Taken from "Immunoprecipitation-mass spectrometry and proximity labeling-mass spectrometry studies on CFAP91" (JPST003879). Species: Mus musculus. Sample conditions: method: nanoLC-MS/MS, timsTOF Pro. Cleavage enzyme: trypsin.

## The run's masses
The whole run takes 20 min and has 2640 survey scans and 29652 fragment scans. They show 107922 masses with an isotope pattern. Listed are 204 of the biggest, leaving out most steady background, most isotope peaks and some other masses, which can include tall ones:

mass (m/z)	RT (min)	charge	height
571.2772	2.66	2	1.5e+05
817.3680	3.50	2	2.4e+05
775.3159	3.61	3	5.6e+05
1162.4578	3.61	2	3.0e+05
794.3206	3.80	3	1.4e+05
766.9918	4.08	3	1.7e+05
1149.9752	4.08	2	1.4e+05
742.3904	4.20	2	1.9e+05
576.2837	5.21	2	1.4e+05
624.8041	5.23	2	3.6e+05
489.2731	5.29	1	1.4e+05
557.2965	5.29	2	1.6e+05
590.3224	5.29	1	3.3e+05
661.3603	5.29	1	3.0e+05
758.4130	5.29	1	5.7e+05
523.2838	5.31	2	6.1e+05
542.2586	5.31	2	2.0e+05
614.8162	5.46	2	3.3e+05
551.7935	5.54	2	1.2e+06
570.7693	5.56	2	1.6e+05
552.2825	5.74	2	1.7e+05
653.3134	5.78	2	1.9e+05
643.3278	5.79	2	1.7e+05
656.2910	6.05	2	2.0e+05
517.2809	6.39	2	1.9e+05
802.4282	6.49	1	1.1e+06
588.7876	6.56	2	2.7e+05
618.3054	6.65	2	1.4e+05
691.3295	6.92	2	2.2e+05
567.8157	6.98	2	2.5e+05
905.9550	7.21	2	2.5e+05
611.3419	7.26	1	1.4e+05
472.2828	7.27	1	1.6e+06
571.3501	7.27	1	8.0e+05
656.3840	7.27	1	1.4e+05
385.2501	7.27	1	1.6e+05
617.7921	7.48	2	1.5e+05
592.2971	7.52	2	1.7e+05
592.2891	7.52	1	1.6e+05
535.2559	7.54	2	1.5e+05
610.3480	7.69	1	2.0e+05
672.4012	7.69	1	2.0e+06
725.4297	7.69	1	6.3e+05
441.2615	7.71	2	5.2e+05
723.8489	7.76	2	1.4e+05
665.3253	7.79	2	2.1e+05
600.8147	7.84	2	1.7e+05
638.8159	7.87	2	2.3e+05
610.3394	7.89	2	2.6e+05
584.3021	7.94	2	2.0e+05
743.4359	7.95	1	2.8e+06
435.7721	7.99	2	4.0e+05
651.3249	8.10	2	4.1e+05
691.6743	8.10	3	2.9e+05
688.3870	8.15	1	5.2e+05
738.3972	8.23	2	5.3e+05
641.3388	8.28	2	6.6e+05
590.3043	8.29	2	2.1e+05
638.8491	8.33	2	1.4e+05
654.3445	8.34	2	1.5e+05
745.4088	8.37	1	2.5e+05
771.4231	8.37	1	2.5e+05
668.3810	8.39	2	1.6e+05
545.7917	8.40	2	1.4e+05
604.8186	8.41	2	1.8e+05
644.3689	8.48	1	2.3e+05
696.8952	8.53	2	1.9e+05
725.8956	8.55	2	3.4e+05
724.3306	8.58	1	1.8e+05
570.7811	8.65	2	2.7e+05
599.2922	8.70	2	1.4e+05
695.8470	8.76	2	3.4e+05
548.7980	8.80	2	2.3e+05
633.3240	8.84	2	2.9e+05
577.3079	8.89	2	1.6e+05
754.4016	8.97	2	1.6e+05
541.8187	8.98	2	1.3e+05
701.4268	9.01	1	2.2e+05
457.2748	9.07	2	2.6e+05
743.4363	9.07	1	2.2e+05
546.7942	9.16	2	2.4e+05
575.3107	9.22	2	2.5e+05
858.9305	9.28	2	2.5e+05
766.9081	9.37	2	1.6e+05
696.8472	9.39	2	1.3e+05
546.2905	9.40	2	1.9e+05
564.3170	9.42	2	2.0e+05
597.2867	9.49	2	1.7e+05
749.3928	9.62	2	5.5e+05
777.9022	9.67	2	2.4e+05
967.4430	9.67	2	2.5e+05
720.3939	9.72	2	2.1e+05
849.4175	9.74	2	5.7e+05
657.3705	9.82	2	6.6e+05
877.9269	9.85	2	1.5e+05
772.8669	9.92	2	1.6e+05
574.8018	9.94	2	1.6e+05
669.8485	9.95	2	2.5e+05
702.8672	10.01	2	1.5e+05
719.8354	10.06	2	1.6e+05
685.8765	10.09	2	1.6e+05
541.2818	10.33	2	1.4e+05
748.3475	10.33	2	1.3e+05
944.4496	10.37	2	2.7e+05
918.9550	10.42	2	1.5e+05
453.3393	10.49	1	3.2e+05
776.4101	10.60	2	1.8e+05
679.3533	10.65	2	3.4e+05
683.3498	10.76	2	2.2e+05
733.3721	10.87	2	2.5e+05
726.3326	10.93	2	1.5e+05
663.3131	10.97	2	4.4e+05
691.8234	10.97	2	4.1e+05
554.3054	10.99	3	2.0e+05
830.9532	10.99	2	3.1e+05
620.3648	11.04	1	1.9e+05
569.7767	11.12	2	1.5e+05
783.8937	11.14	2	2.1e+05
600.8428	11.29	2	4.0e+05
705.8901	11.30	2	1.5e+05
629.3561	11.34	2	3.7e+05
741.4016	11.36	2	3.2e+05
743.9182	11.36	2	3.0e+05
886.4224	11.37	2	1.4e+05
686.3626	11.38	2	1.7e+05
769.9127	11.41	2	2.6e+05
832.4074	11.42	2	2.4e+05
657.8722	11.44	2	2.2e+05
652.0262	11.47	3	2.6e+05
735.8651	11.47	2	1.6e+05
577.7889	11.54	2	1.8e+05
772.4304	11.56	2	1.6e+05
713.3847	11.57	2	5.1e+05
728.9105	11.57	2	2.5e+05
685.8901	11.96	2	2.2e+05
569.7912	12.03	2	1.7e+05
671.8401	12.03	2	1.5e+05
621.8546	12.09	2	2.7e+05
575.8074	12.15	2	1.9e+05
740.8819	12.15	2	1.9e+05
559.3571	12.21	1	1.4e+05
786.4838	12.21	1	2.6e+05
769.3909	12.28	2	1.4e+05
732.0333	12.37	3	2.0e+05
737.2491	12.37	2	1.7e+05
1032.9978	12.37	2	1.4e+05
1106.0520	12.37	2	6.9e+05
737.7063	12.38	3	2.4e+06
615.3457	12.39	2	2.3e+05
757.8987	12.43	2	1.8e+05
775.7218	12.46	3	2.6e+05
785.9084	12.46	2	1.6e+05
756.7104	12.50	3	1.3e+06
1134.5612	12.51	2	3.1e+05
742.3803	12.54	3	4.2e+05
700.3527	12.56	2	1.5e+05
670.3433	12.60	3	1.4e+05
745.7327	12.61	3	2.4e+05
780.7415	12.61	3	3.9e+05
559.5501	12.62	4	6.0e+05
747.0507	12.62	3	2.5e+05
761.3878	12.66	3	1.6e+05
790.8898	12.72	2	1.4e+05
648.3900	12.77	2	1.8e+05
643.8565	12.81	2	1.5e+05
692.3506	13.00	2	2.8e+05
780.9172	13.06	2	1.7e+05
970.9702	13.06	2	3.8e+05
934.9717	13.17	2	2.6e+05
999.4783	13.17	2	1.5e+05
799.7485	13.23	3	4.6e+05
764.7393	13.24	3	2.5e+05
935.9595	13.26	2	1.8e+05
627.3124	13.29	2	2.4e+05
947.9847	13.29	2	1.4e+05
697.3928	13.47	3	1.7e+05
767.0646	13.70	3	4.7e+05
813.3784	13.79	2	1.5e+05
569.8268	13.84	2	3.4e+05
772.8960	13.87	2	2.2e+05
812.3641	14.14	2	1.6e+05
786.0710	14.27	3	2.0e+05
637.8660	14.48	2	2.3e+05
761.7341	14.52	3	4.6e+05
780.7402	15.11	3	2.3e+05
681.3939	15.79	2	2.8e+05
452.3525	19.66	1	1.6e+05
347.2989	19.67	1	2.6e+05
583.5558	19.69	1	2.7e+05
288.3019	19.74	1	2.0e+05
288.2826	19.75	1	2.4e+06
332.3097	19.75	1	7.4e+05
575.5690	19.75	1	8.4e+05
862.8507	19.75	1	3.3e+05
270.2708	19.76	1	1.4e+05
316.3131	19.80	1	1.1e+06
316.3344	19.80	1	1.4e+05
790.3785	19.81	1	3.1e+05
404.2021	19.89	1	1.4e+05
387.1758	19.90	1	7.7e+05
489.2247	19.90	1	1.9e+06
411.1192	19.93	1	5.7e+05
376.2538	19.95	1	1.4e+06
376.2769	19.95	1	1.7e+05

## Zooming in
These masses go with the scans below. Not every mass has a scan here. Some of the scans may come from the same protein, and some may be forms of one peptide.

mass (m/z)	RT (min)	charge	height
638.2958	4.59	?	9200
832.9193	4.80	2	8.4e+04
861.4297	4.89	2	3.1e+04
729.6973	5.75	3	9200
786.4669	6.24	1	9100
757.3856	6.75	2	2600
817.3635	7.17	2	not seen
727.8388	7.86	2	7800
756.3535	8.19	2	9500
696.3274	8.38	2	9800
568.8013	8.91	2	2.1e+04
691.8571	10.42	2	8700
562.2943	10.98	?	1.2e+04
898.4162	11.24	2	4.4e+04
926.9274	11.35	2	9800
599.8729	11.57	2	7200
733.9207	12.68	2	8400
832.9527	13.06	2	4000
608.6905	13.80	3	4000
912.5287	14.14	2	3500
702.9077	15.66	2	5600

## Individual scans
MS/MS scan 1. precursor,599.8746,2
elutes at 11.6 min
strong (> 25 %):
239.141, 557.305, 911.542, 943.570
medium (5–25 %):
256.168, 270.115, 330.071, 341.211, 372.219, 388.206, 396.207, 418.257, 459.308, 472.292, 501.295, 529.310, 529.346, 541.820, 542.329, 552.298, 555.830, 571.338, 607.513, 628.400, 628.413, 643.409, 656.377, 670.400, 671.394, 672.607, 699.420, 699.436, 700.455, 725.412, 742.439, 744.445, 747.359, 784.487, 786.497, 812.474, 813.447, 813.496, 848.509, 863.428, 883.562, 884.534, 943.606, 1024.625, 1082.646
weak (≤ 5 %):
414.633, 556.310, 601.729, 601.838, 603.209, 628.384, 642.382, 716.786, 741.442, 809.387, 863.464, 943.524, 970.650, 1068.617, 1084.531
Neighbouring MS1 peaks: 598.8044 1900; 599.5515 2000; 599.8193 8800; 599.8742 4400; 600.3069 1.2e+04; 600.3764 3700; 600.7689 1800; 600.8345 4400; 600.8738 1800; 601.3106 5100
Potential peptides:
1. VRPFAVAAVLR (prob. 0.99)
Marked peaks:
y5: 529.346
y6: 628.413
y9: 943.570
y9++: 472.292
b5: 571.338
b6: 670.400
b7: 741.442
b8: 812.474
b9: 911.542
b10: 1024.625
y10-NH3: 1082.646
y10-NH3++: 541.820
internal PFAVAA: 557.305

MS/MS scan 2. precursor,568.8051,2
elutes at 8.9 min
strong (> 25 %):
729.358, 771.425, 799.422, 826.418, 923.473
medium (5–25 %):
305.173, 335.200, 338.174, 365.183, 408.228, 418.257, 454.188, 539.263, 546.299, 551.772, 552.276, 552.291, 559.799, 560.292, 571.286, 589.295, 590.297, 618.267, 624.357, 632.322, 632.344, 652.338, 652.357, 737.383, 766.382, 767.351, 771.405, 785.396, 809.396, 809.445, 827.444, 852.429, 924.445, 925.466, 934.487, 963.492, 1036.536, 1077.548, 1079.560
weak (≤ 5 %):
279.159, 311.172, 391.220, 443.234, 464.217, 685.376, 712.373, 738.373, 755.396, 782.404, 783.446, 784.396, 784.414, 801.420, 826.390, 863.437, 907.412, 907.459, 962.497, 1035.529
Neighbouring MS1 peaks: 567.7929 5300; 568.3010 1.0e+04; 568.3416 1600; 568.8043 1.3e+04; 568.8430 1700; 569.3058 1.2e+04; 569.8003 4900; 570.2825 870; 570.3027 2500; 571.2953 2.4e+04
Potential peptides:
1. [+57.0215]-RPPPFFYR (prob. 0.85)
2. another sequence or form (prob. 0.15)
Marked peaks:
y2: 338.174
y4: 632.322
y5: 729.358
y5++: 365.183
y6: 826.418
y7: 923.473
b3: 408.228
b5: 652.357
b6: 799.422
b7: 962.497
y6-NH3: 809.396
b6-NH3: 782.404
a5: 624.357
a6: 771.425
a7: 934.487
precursor-H2O++: 559.799
precursor-NH3++: 560.292

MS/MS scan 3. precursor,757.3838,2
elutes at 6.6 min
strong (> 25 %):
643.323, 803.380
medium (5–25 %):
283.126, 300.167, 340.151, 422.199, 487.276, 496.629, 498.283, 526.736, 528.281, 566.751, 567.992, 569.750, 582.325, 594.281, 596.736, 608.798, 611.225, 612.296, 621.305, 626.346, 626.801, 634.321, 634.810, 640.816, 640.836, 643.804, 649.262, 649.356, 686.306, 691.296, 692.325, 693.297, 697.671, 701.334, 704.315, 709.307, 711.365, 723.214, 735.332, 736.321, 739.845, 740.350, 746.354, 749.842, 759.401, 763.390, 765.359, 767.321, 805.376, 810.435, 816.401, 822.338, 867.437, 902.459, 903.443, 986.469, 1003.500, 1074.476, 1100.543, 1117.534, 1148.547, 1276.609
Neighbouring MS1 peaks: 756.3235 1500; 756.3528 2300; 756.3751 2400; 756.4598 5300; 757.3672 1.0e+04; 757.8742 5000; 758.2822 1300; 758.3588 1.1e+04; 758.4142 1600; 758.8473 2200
Potential peptides:
1. IDPANTVVQNDAEK (prob. 0.90)
Marked peaks:
y6: 704.315
y7: 803.380
y8: 902.459
y9: 1003.500
y10: 1117.534
y12++: 643.323
b6: 612.296
b7: 711.365
b8: 810.435
y6-H2O: 686.306
y9-NH3: 986.469
y10-NH3: 1100.543
y12-H2O++: 634.321
y12-NH3++: 634.810
y13-NH3++: 692.325
b6-H2O: 594.281
internal PANTVV: 582.325

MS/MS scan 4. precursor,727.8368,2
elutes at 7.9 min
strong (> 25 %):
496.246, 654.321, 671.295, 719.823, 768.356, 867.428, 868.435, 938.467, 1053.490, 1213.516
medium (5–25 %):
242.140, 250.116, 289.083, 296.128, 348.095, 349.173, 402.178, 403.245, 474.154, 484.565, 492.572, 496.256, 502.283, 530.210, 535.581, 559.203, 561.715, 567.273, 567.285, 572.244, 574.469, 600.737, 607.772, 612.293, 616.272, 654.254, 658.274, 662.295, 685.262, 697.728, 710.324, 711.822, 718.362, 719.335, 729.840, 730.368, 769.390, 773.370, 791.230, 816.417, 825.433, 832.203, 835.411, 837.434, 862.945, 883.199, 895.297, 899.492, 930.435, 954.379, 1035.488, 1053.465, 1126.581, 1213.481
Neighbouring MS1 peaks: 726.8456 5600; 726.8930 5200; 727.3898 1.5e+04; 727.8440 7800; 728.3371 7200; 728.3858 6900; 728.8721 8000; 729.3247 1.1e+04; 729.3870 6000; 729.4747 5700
Potential peptides:
1. LQC[+57.0215]DAVNSAFSSR (prob. 0.99)
Marked peaks:
y4: 496.256
y5: 567.285
y6: 654.321
y7: 768.356
y8: 867.428
y9: 938.467
y10: 1053.490
y11: 1213.516
y12++: 671.295
b3: 402.178
y10-H2O: 1035.488
y12-H2O++: 662.295
precursor-NH3++: 719.335

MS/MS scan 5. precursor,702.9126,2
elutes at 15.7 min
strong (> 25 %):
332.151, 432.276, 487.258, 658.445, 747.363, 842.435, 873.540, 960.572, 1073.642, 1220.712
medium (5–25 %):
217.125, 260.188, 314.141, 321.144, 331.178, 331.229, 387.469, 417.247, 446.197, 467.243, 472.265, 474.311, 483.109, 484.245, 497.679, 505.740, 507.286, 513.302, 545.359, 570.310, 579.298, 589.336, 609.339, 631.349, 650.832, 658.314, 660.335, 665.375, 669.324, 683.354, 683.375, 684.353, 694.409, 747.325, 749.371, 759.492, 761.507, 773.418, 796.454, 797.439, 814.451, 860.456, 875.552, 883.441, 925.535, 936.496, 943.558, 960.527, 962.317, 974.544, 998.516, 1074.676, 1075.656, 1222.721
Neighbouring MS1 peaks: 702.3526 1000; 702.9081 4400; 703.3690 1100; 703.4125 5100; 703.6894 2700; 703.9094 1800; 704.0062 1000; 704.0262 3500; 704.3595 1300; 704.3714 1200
Potential peptides:
1. SPFISNTIITALK (prob. 0.99)
Marked peaks:
y3: 331.229
y4: 432.276
y5: 545.359
y6: 658.445
y7: 759.492
y8: 873.540
y9: 960.572
y10: 1073.642
y11: 1220.712
b7: 747.363
b8: 860.456
y9-NH3: 943.558
y9-NH3++: 472.265
b3-H2O: 314.141
b8-H2O: 842.435

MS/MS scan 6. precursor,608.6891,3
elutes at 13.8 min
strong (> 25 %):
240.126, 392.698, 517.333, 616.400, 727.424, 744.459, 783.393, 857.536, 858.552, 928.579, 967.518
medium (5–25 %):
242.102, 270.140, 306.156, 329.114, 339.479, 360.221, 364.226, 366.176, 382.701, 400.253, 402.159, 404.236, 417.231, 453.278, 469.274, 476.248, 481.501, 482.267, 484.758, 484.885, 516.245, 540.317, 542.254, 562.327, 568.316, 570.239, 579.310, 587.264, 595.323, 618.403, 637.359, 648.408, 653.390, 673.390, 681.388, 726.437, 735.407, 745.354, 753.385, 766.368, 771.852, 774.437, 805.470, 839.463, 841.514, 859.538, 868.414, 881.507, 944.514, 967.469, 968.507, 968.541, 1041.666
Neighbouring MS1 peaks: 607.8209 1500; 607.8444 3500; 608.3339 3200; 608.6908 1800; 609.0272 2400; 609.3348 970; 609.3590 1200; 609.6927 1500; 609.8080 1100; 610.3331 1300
Potential peptides:
1. [+57.0215]-SQADKPVLAIQVLGTVK (prob. 0.40)
2. another sequence or form (prob. 0.60)
Marked peaks:
y5: 517.333
y6: 616.400
y7: 744.459
y8: 857.536
y9: 928.579
y10: 1041.666
b7: 783.393
b9: 967.518
b7-NH3: 766.368

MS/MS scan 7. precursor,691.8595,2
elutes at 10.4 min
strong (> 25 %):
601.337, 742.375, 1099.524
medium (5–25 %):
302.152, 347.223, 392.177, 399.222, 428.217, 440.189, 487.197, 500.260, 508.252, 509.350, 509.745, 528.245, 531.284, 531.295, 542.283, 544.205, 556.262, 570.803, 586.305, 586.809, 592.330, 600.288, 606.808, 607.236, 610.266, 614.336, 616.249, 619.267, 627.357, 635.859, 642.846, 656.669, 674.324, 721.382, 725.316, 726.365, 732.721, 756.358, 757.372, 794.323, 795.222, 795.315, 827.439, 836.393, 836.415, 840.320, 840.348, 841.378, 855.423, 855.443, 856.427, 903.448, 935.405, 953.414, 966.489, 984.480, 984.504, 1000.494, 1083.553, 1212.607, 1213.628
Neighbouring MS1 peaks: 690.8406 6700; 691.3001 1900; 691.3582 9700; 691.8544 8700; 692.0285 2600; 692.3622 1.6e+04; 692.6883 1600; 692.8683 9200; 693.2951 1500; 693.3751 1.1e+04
Potential peptides:
1. [+57.0215]-ILDEIEEHSIK (prob. 0.90)
Marked peaks:
y3: 347.223
y6: 742.375
y7: 855.443
y8: 984.504
y9: 1099.524
y10: 1212.607
y10++: 606.808
b3: 399.222
y8-H2O: 966.489
b8-H2O++: 509.745

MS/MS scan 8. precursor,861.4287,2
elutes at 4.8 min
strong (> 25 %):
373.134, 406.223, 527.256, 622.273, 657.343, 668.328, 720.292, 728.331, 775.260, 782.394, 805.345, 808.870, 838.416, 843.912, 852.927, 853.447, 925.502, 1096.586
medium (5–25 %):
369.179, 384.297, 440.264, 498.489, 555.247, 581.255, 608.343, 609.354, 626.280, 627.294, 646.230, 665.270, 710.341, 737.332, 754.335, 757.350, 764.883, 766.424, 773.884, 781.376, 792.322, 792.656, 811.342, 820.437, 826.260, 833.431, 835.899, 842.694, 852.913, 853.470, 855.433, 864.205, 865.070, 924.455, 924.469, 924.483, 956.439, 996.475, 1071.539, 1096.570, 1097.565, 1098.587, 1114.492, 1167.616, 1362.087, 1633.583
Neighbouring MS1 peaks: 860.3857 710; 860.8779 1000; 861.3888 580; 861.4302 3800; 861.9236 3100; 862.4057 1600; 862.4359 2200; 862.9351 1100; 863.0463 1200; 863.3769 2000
Potential peptides:
1. [+57.0215]-TPGNQATAASGTPAPPAR (prob. 0.40)
2. another sequence or form (prob. 0.60)
Marked peaks:
y4: 440.264
y6: 608.343
y8: 766.424
y9: 853.447
y10: 924.483
y12: 1096.570
y13: 1167.616
y17++: 782.394
b5: 555.247
b6: 626.280
b10: 956.439
b12: 1114.492
y17-NH3++: 773.884
a5: 527.256
precursor-NH3++: 852.913

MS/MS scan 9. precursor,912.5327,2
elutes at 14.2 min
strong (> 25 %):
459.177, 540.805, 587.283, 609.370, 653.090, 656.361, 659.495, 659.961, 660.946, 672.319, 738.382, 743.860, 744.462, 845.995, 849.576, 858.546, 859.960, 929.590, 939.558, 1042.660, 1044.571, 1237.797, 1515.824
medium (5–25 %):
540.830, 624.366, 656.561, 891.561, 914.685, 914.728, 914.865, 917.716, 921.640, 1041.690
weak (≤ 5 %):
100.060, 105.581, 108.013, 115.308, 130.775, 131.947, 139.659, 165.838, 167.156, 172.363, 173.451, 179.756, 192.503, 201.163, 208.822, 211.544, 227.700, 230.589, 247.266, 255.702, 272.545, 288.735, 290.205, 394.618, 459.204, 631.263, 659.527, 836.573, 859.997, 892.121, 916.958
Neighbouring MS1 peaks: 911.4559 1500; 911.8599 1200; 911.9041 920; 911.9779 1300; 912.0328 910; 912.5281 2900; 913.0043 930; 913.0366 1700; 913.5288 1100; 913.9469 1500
Potential peptides: not identified

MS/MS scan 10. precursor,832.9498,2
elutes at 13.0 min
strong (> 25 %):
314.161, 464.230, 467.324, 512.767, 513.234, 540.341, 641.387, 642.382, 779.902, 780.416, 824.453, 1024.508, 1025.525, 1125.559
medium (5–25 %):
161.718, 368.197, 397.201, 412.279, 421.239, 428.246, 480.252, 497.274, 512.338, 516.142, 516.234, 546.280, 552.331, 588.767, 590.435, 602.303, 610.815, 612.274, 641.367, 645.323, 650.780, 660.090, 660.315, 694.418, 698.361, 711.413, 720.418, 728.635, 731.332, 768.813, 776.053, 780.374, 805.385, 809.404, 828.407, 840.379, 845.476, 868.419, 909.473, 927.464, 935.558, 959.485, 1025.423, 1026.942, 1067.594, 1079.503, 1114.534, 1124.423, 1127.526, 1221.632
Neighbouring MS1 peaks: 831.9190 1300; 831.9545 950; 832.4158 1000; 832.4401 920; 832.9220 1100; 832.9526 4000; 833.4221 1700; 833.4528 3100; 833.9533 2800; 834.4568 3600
Potential peptides:
1. ALELLTPPVADNANAR (prob. 0.90)
Marked peaks:
y6: 660.315
y7: 731.332
y9: 927.464
y9++: 464.230
y10: 1024.508
y10++: 512.767
y11: 1125.559
b5: 540.341
b6: 641.387
y12-NH3: 1221.632
y12-H2O++: 610.815
b7-H2O: 720.418
precursor-NH3++: 824.453

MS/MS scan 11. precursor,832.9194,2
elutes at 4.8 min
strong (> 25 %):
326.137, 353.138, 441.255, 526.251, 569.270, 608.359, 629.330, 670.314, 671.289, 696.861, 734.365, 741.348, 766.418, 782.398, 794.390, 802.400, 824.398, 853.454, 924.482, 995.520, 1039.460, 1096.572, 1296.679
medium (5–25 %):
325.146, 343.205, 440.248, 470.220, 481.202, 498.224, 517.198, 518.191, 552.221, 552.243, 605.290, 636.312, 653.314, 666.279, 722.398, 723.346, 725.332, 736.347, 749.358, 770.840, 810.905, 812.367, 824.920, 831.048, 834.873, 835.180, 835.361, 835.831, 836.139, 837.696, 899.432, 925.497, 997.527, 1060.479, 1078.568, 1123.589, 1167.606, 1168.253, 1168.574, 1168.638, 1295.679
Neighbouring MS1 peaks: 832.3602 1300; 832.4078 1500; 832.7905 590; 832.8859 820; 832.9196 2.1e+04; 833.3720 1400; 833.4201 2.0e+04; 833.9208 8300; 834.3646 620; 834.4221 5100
Potential peptides:
1. TPGNQATAASGTPAPPAR (prob. 0.99)
Marked peaks:
y3: 343.205
y6: 608.359
y8: 766.418
y9: 853.454
y10: 924.482
y11: 995.520
y12: 1096.572
y13: 1167.606
y14: 1295.679
y17++: 782.398
b5: 498.224
b6: 569.270
b7: 670.314
b8: 741.348
b10: 899.432
y12-H2O: 1078.568
y15-NH3++: 696.861
b5-NH3: 481.202
b6-NH3: 552.243
b8-H2O: 723.346
b9-H2O: 794.390
b12-H2O: 1039.460
precursor-NH3++: 824.398

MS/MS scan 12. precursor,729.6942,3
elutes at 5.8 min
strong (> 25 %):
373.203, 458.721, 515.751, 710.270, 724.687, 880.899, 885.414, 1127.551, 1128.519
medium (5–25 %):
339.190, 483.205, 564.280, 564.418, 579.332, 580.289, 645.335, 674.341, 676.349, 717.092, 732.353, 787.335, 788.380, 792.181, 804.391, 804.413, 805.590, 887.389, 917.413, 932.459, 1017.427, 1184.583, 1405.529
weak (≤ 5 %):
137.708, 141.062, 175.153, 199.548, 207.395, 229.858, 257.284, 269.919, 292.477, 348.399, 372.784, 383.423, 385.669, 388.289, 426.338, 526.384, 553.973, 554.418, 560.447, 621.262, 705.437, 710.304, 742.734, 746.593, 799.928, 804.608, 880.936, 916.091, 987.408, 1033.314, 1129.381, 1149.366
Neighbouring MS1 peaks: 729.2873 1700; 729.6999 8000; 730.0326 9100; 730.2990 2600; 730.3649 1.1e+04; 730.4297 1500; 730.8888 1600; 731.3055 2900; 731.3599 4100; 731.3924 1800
Potential peptides:
1. [+57.0215]-GPRPPNQQQPIEGSDGVEPK (prob. 0.30)
2. another sequence or form (prob. 0.70)
Marked peaks:
y3: 373.203
y8: 788.380
y9: 917.413
y10++: 515.751
y11: 1127.551
y11++: 564.280
b6: 676.349
b7: 804.413
b8: 932.459
y15-H2O++: 804.391

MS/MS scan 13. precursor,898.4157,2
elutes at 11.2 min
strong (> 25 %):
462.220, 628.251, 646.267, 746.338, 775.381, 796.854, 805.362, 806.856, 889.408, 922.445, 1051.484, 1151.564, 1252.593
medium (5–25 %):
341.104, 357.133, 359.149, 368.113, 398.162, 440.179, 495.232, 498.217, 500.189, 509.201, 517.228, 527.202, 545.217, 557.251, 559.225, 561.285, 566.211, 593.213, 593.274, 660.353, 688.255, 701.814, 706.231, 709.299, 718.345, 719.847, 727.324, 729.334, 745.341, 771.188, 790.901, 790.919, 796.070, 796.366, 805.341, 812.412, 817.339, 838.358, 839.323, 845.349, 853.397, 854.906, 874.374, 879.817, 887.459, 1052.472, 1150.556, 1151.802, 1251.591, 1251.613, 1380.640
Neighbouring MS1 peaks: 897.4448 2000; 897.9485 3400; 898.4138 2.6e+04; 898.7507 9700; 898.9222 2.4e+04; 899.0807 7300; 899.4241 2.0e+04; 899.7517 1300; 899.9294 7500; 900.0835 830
Potential peptides:
1. SVGDGETVEFDVVEGEK (prob. 0.99)
Marked peaks:
y4: 462.220
y5: 561.285
y6: 660.353
y7: 775.381
y8: 922.445
y9: 1051.484
y10: 1150.556
y11: 1251.613
y12: 1380.640
y15++: 805.362
y16++: 854.906
b6: 545.217
b7: 646.267
b8: 745.341
b9: 874.374
y15-H2O++: 796.366
y15-NH3++: 796.854
b5-H2O: 398.162
b6-H2O: 527.202
b7-H2O: 628.251
b8-H2O: 727.324
precursor-H2O++: 889.408

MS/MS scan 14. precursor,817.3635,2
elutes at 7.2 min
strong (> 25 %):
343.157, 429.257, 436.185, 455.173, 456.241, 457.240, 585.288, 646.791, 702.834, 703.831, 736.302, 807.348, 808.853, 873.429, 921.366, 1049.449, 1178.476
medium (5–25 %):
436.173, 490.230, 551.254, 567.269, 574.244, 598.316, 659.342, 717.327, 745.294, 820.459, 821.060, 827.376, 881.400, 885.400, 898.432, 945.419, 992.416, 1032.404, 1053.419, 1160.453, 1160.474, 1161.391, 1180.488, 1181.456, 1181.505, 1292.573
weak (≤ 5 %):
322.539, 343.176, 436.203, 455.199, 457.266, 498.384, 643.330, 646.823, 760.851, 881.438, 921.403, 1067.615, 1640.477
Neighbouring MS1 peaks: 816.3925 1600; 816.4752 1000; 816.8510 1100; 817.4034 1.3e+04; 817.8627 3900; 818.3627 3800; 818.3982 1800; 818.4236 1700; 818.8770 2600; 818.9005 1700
Potential peptides:
1. [+57.0215]-GDLLEGANAYHC[+57.0215]EK (prob. 0.55)
2. GD[+57.0215]LLEGANAYHC[+57.0215]EK (prob. 0.15)
3. another sequence or form (prob. 0.30)
Marked peaks (best match):
y3: 436.185
y5: 736.302
y6: 807.348
y7: 921.403
y8: 992.416
y9: 1049.449
y10: 1178.476
y12++: 702.834
b3: 343.157
b4: 456.241
b5: 585.288
b8: 827.376
b9: 898.432
y9-NH3: 1032.404
y10-H2O: 1160.474
b5-H2O: 567.269
b9-NH3: 881.400
b11-NH3: 1181.505
precursor-NH3++: 808.853

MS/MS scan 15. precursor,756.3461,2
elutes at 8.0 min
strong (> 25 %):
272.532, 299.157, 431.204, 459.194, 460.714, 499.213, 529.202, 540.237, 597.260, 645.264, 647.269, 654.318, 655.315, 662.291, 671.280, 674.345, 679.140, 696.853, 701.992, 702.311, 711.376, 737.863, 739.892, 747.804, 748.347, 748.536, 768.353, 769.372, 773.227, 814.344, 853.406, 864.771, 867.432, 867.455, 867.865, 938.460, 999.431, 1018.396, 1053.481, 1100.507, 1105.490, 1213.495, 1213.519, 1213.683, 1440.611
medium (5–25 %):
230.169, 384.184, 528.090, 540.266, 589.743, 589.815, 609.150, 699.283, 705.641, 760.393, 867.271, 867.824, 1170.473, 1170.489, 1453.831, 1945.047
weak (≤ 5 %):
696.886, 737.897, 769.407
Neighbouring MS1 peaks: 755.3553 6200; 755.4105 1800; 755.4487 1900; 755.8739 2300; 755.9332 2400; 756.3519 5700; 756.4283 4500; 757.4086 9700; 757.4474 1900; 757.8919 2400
Against scan 4, the neutral mass is about 57.02 Da heavier. The peaks in common include scan 4's y6, y7, y8, y9, y10, y11 and y12++. Shifted by that mass: scan 4's b3 to 459.194.
Potential peptides:
1. [+57.0215]-LQC[+57.0215]DAVNSAFSSR (prob. 0.75)
2. another sequence or form (prob. 0.25)
Marked peaks:
y6: 654.318
y7: 768.353
y8: 867.432
y9: 938.460
y10: 1053.481
y11: 1213.519
y12++: 671.280
b3: 459.194
b5: 645.264
y12-H2O++: 662.291
b9-NH3: 999.431
a3: 431.204

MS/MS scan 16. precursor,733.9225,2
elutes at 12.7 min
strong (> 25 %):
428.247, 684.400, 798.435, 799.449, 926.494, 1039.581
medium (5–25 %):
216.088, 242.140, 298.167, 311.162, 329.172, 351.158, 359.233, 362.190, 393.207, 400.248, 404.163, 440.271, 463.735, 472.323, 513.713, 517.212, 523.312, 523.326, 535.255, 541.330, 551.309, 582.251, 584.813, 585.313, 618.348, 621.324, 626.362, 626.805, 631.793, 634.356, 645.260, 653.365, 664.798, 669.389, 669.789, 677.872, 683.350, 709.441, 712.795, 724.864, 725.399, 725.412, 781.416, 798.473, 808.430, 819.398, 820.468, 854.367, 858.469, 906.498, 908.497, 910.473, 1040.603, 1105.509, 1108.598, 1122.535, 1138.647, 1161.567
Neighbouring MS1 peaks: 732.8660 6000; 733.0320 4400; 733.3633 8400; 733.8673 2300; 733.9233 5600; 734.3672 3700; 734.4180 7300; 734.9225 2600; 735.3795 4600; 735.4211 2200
Potential peptides: not identified

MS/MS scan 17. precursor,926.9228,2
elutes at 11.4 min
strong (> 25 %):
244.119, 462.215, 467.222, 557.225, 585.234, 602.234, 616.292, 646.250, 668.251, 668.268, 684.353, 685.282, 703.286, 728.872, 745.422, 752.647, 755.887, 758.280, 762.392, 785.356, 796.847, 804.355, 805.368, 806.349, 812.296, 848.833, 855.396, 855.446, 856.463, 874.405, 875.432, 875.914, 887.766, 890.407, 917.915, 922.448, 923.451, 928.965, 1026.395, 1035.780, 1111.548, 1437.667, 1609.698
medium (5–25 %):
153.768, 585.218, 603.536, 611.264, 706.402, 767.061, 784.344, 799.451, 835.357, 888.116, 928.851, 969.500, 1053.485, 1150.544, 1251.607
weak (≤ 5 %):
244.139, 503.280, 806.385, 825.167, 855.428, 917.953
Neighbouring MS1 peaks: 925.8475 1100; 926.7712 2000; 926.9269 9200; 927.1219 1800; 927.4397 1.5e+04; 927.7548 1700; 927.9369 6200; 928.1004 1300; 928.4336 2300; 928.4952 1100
Potential peptides:
1. [+57.0215]-SVGDGETVEFDVVEGEK (prob. 0.35)
2. another sequence or form (prob. 0.65)
Marked peaks:
y4: 462.215
y8: 922.448
y10: 1150.544
y11: 1251.607
y13: 1437.667
y15: 1609.698
y15++: 805.368
b6: 602.234
b7: 703.286
y15-NH3++: 796.847
b7-H2O: 685.282
b8-H2O: 784.344
precursor-H2O++: 917.915

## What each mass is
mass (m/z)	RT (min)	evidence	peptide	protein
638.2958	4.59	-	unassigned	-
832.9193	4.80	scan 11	TPGNQATAASGTPAPPAR	Ybx2
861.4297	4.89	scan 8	[+57.0215]-TPGNQATAASGTPAPPAR (only a guess)	Ybx2, if the peptide is right
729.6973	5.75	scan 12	[+57.0215]-GPRPPNQQQPIEGSDGVEPK (only a guess)	Ybx2, if the peptide is right
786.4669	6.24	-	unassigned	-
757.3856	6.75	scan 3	IDPANTVVQNDAEK	Dnaaf4
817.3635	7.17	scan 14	[+57.0215]-GDLLEGANAYHC[+57.0215]EK (uncertain)	Usp9x (or a close relative), if the peptide is right
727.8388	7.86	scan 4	LQC[+57.0215]DAVNSAFSSR	Tekt4
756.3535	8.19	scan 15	[+57.0215]-LQC[+57.0215]DAVNSAFSSR (uncertain)	Tekt4, if the peptide is right
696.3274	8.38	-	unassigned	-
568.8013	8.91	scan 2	[+57.0215]-RPPPFFYR	Ybx2
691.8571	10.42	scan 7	[+57.0215]-ILDEIEEHSIK	Septin2
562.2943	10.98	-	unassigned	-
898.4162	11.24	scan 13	SVGDGETVEFDVVEGEK	Ybx2 (or a close relative)
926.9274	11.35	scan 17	[+57.0215]-SVGDGETVEFDVVEGEK (only a guess)	Ybx2 (or a close relative), if the peptide is right
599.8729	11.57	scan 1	VRPFAVAAVLR	Farsb
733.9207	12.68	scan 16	unassigned	-
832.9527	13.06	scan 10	ALELLTPPVADNANAR	Dnaaf4
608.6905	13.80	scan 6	[+57.0215]-SQADKPVLAIQVLGTVK (only a guess)	Ybx2, if the peptide is right
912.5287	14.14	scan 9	unassigned	-
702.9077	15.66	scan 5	SPFISNTIITALK	Hsd3b6

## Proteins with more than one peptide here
- Scans 2, 11 and 13: 3 peptides of Y-box-binding protein 2 (Ybx2, Q9Z2C8). These scans cover residues 67-84, 139-155 and 226-233 of its 360 residues. 1 of the peptides could also come from a close relative. Scans 6, 8, 12 and 17 may belong here too.
- Scans 3 and 10: 2 peptides of Dynein axonemal assembly factor 4 (Dnaaf4, Q8R368). These scans cover residues 348-363 and 393-406 of its 420 residues.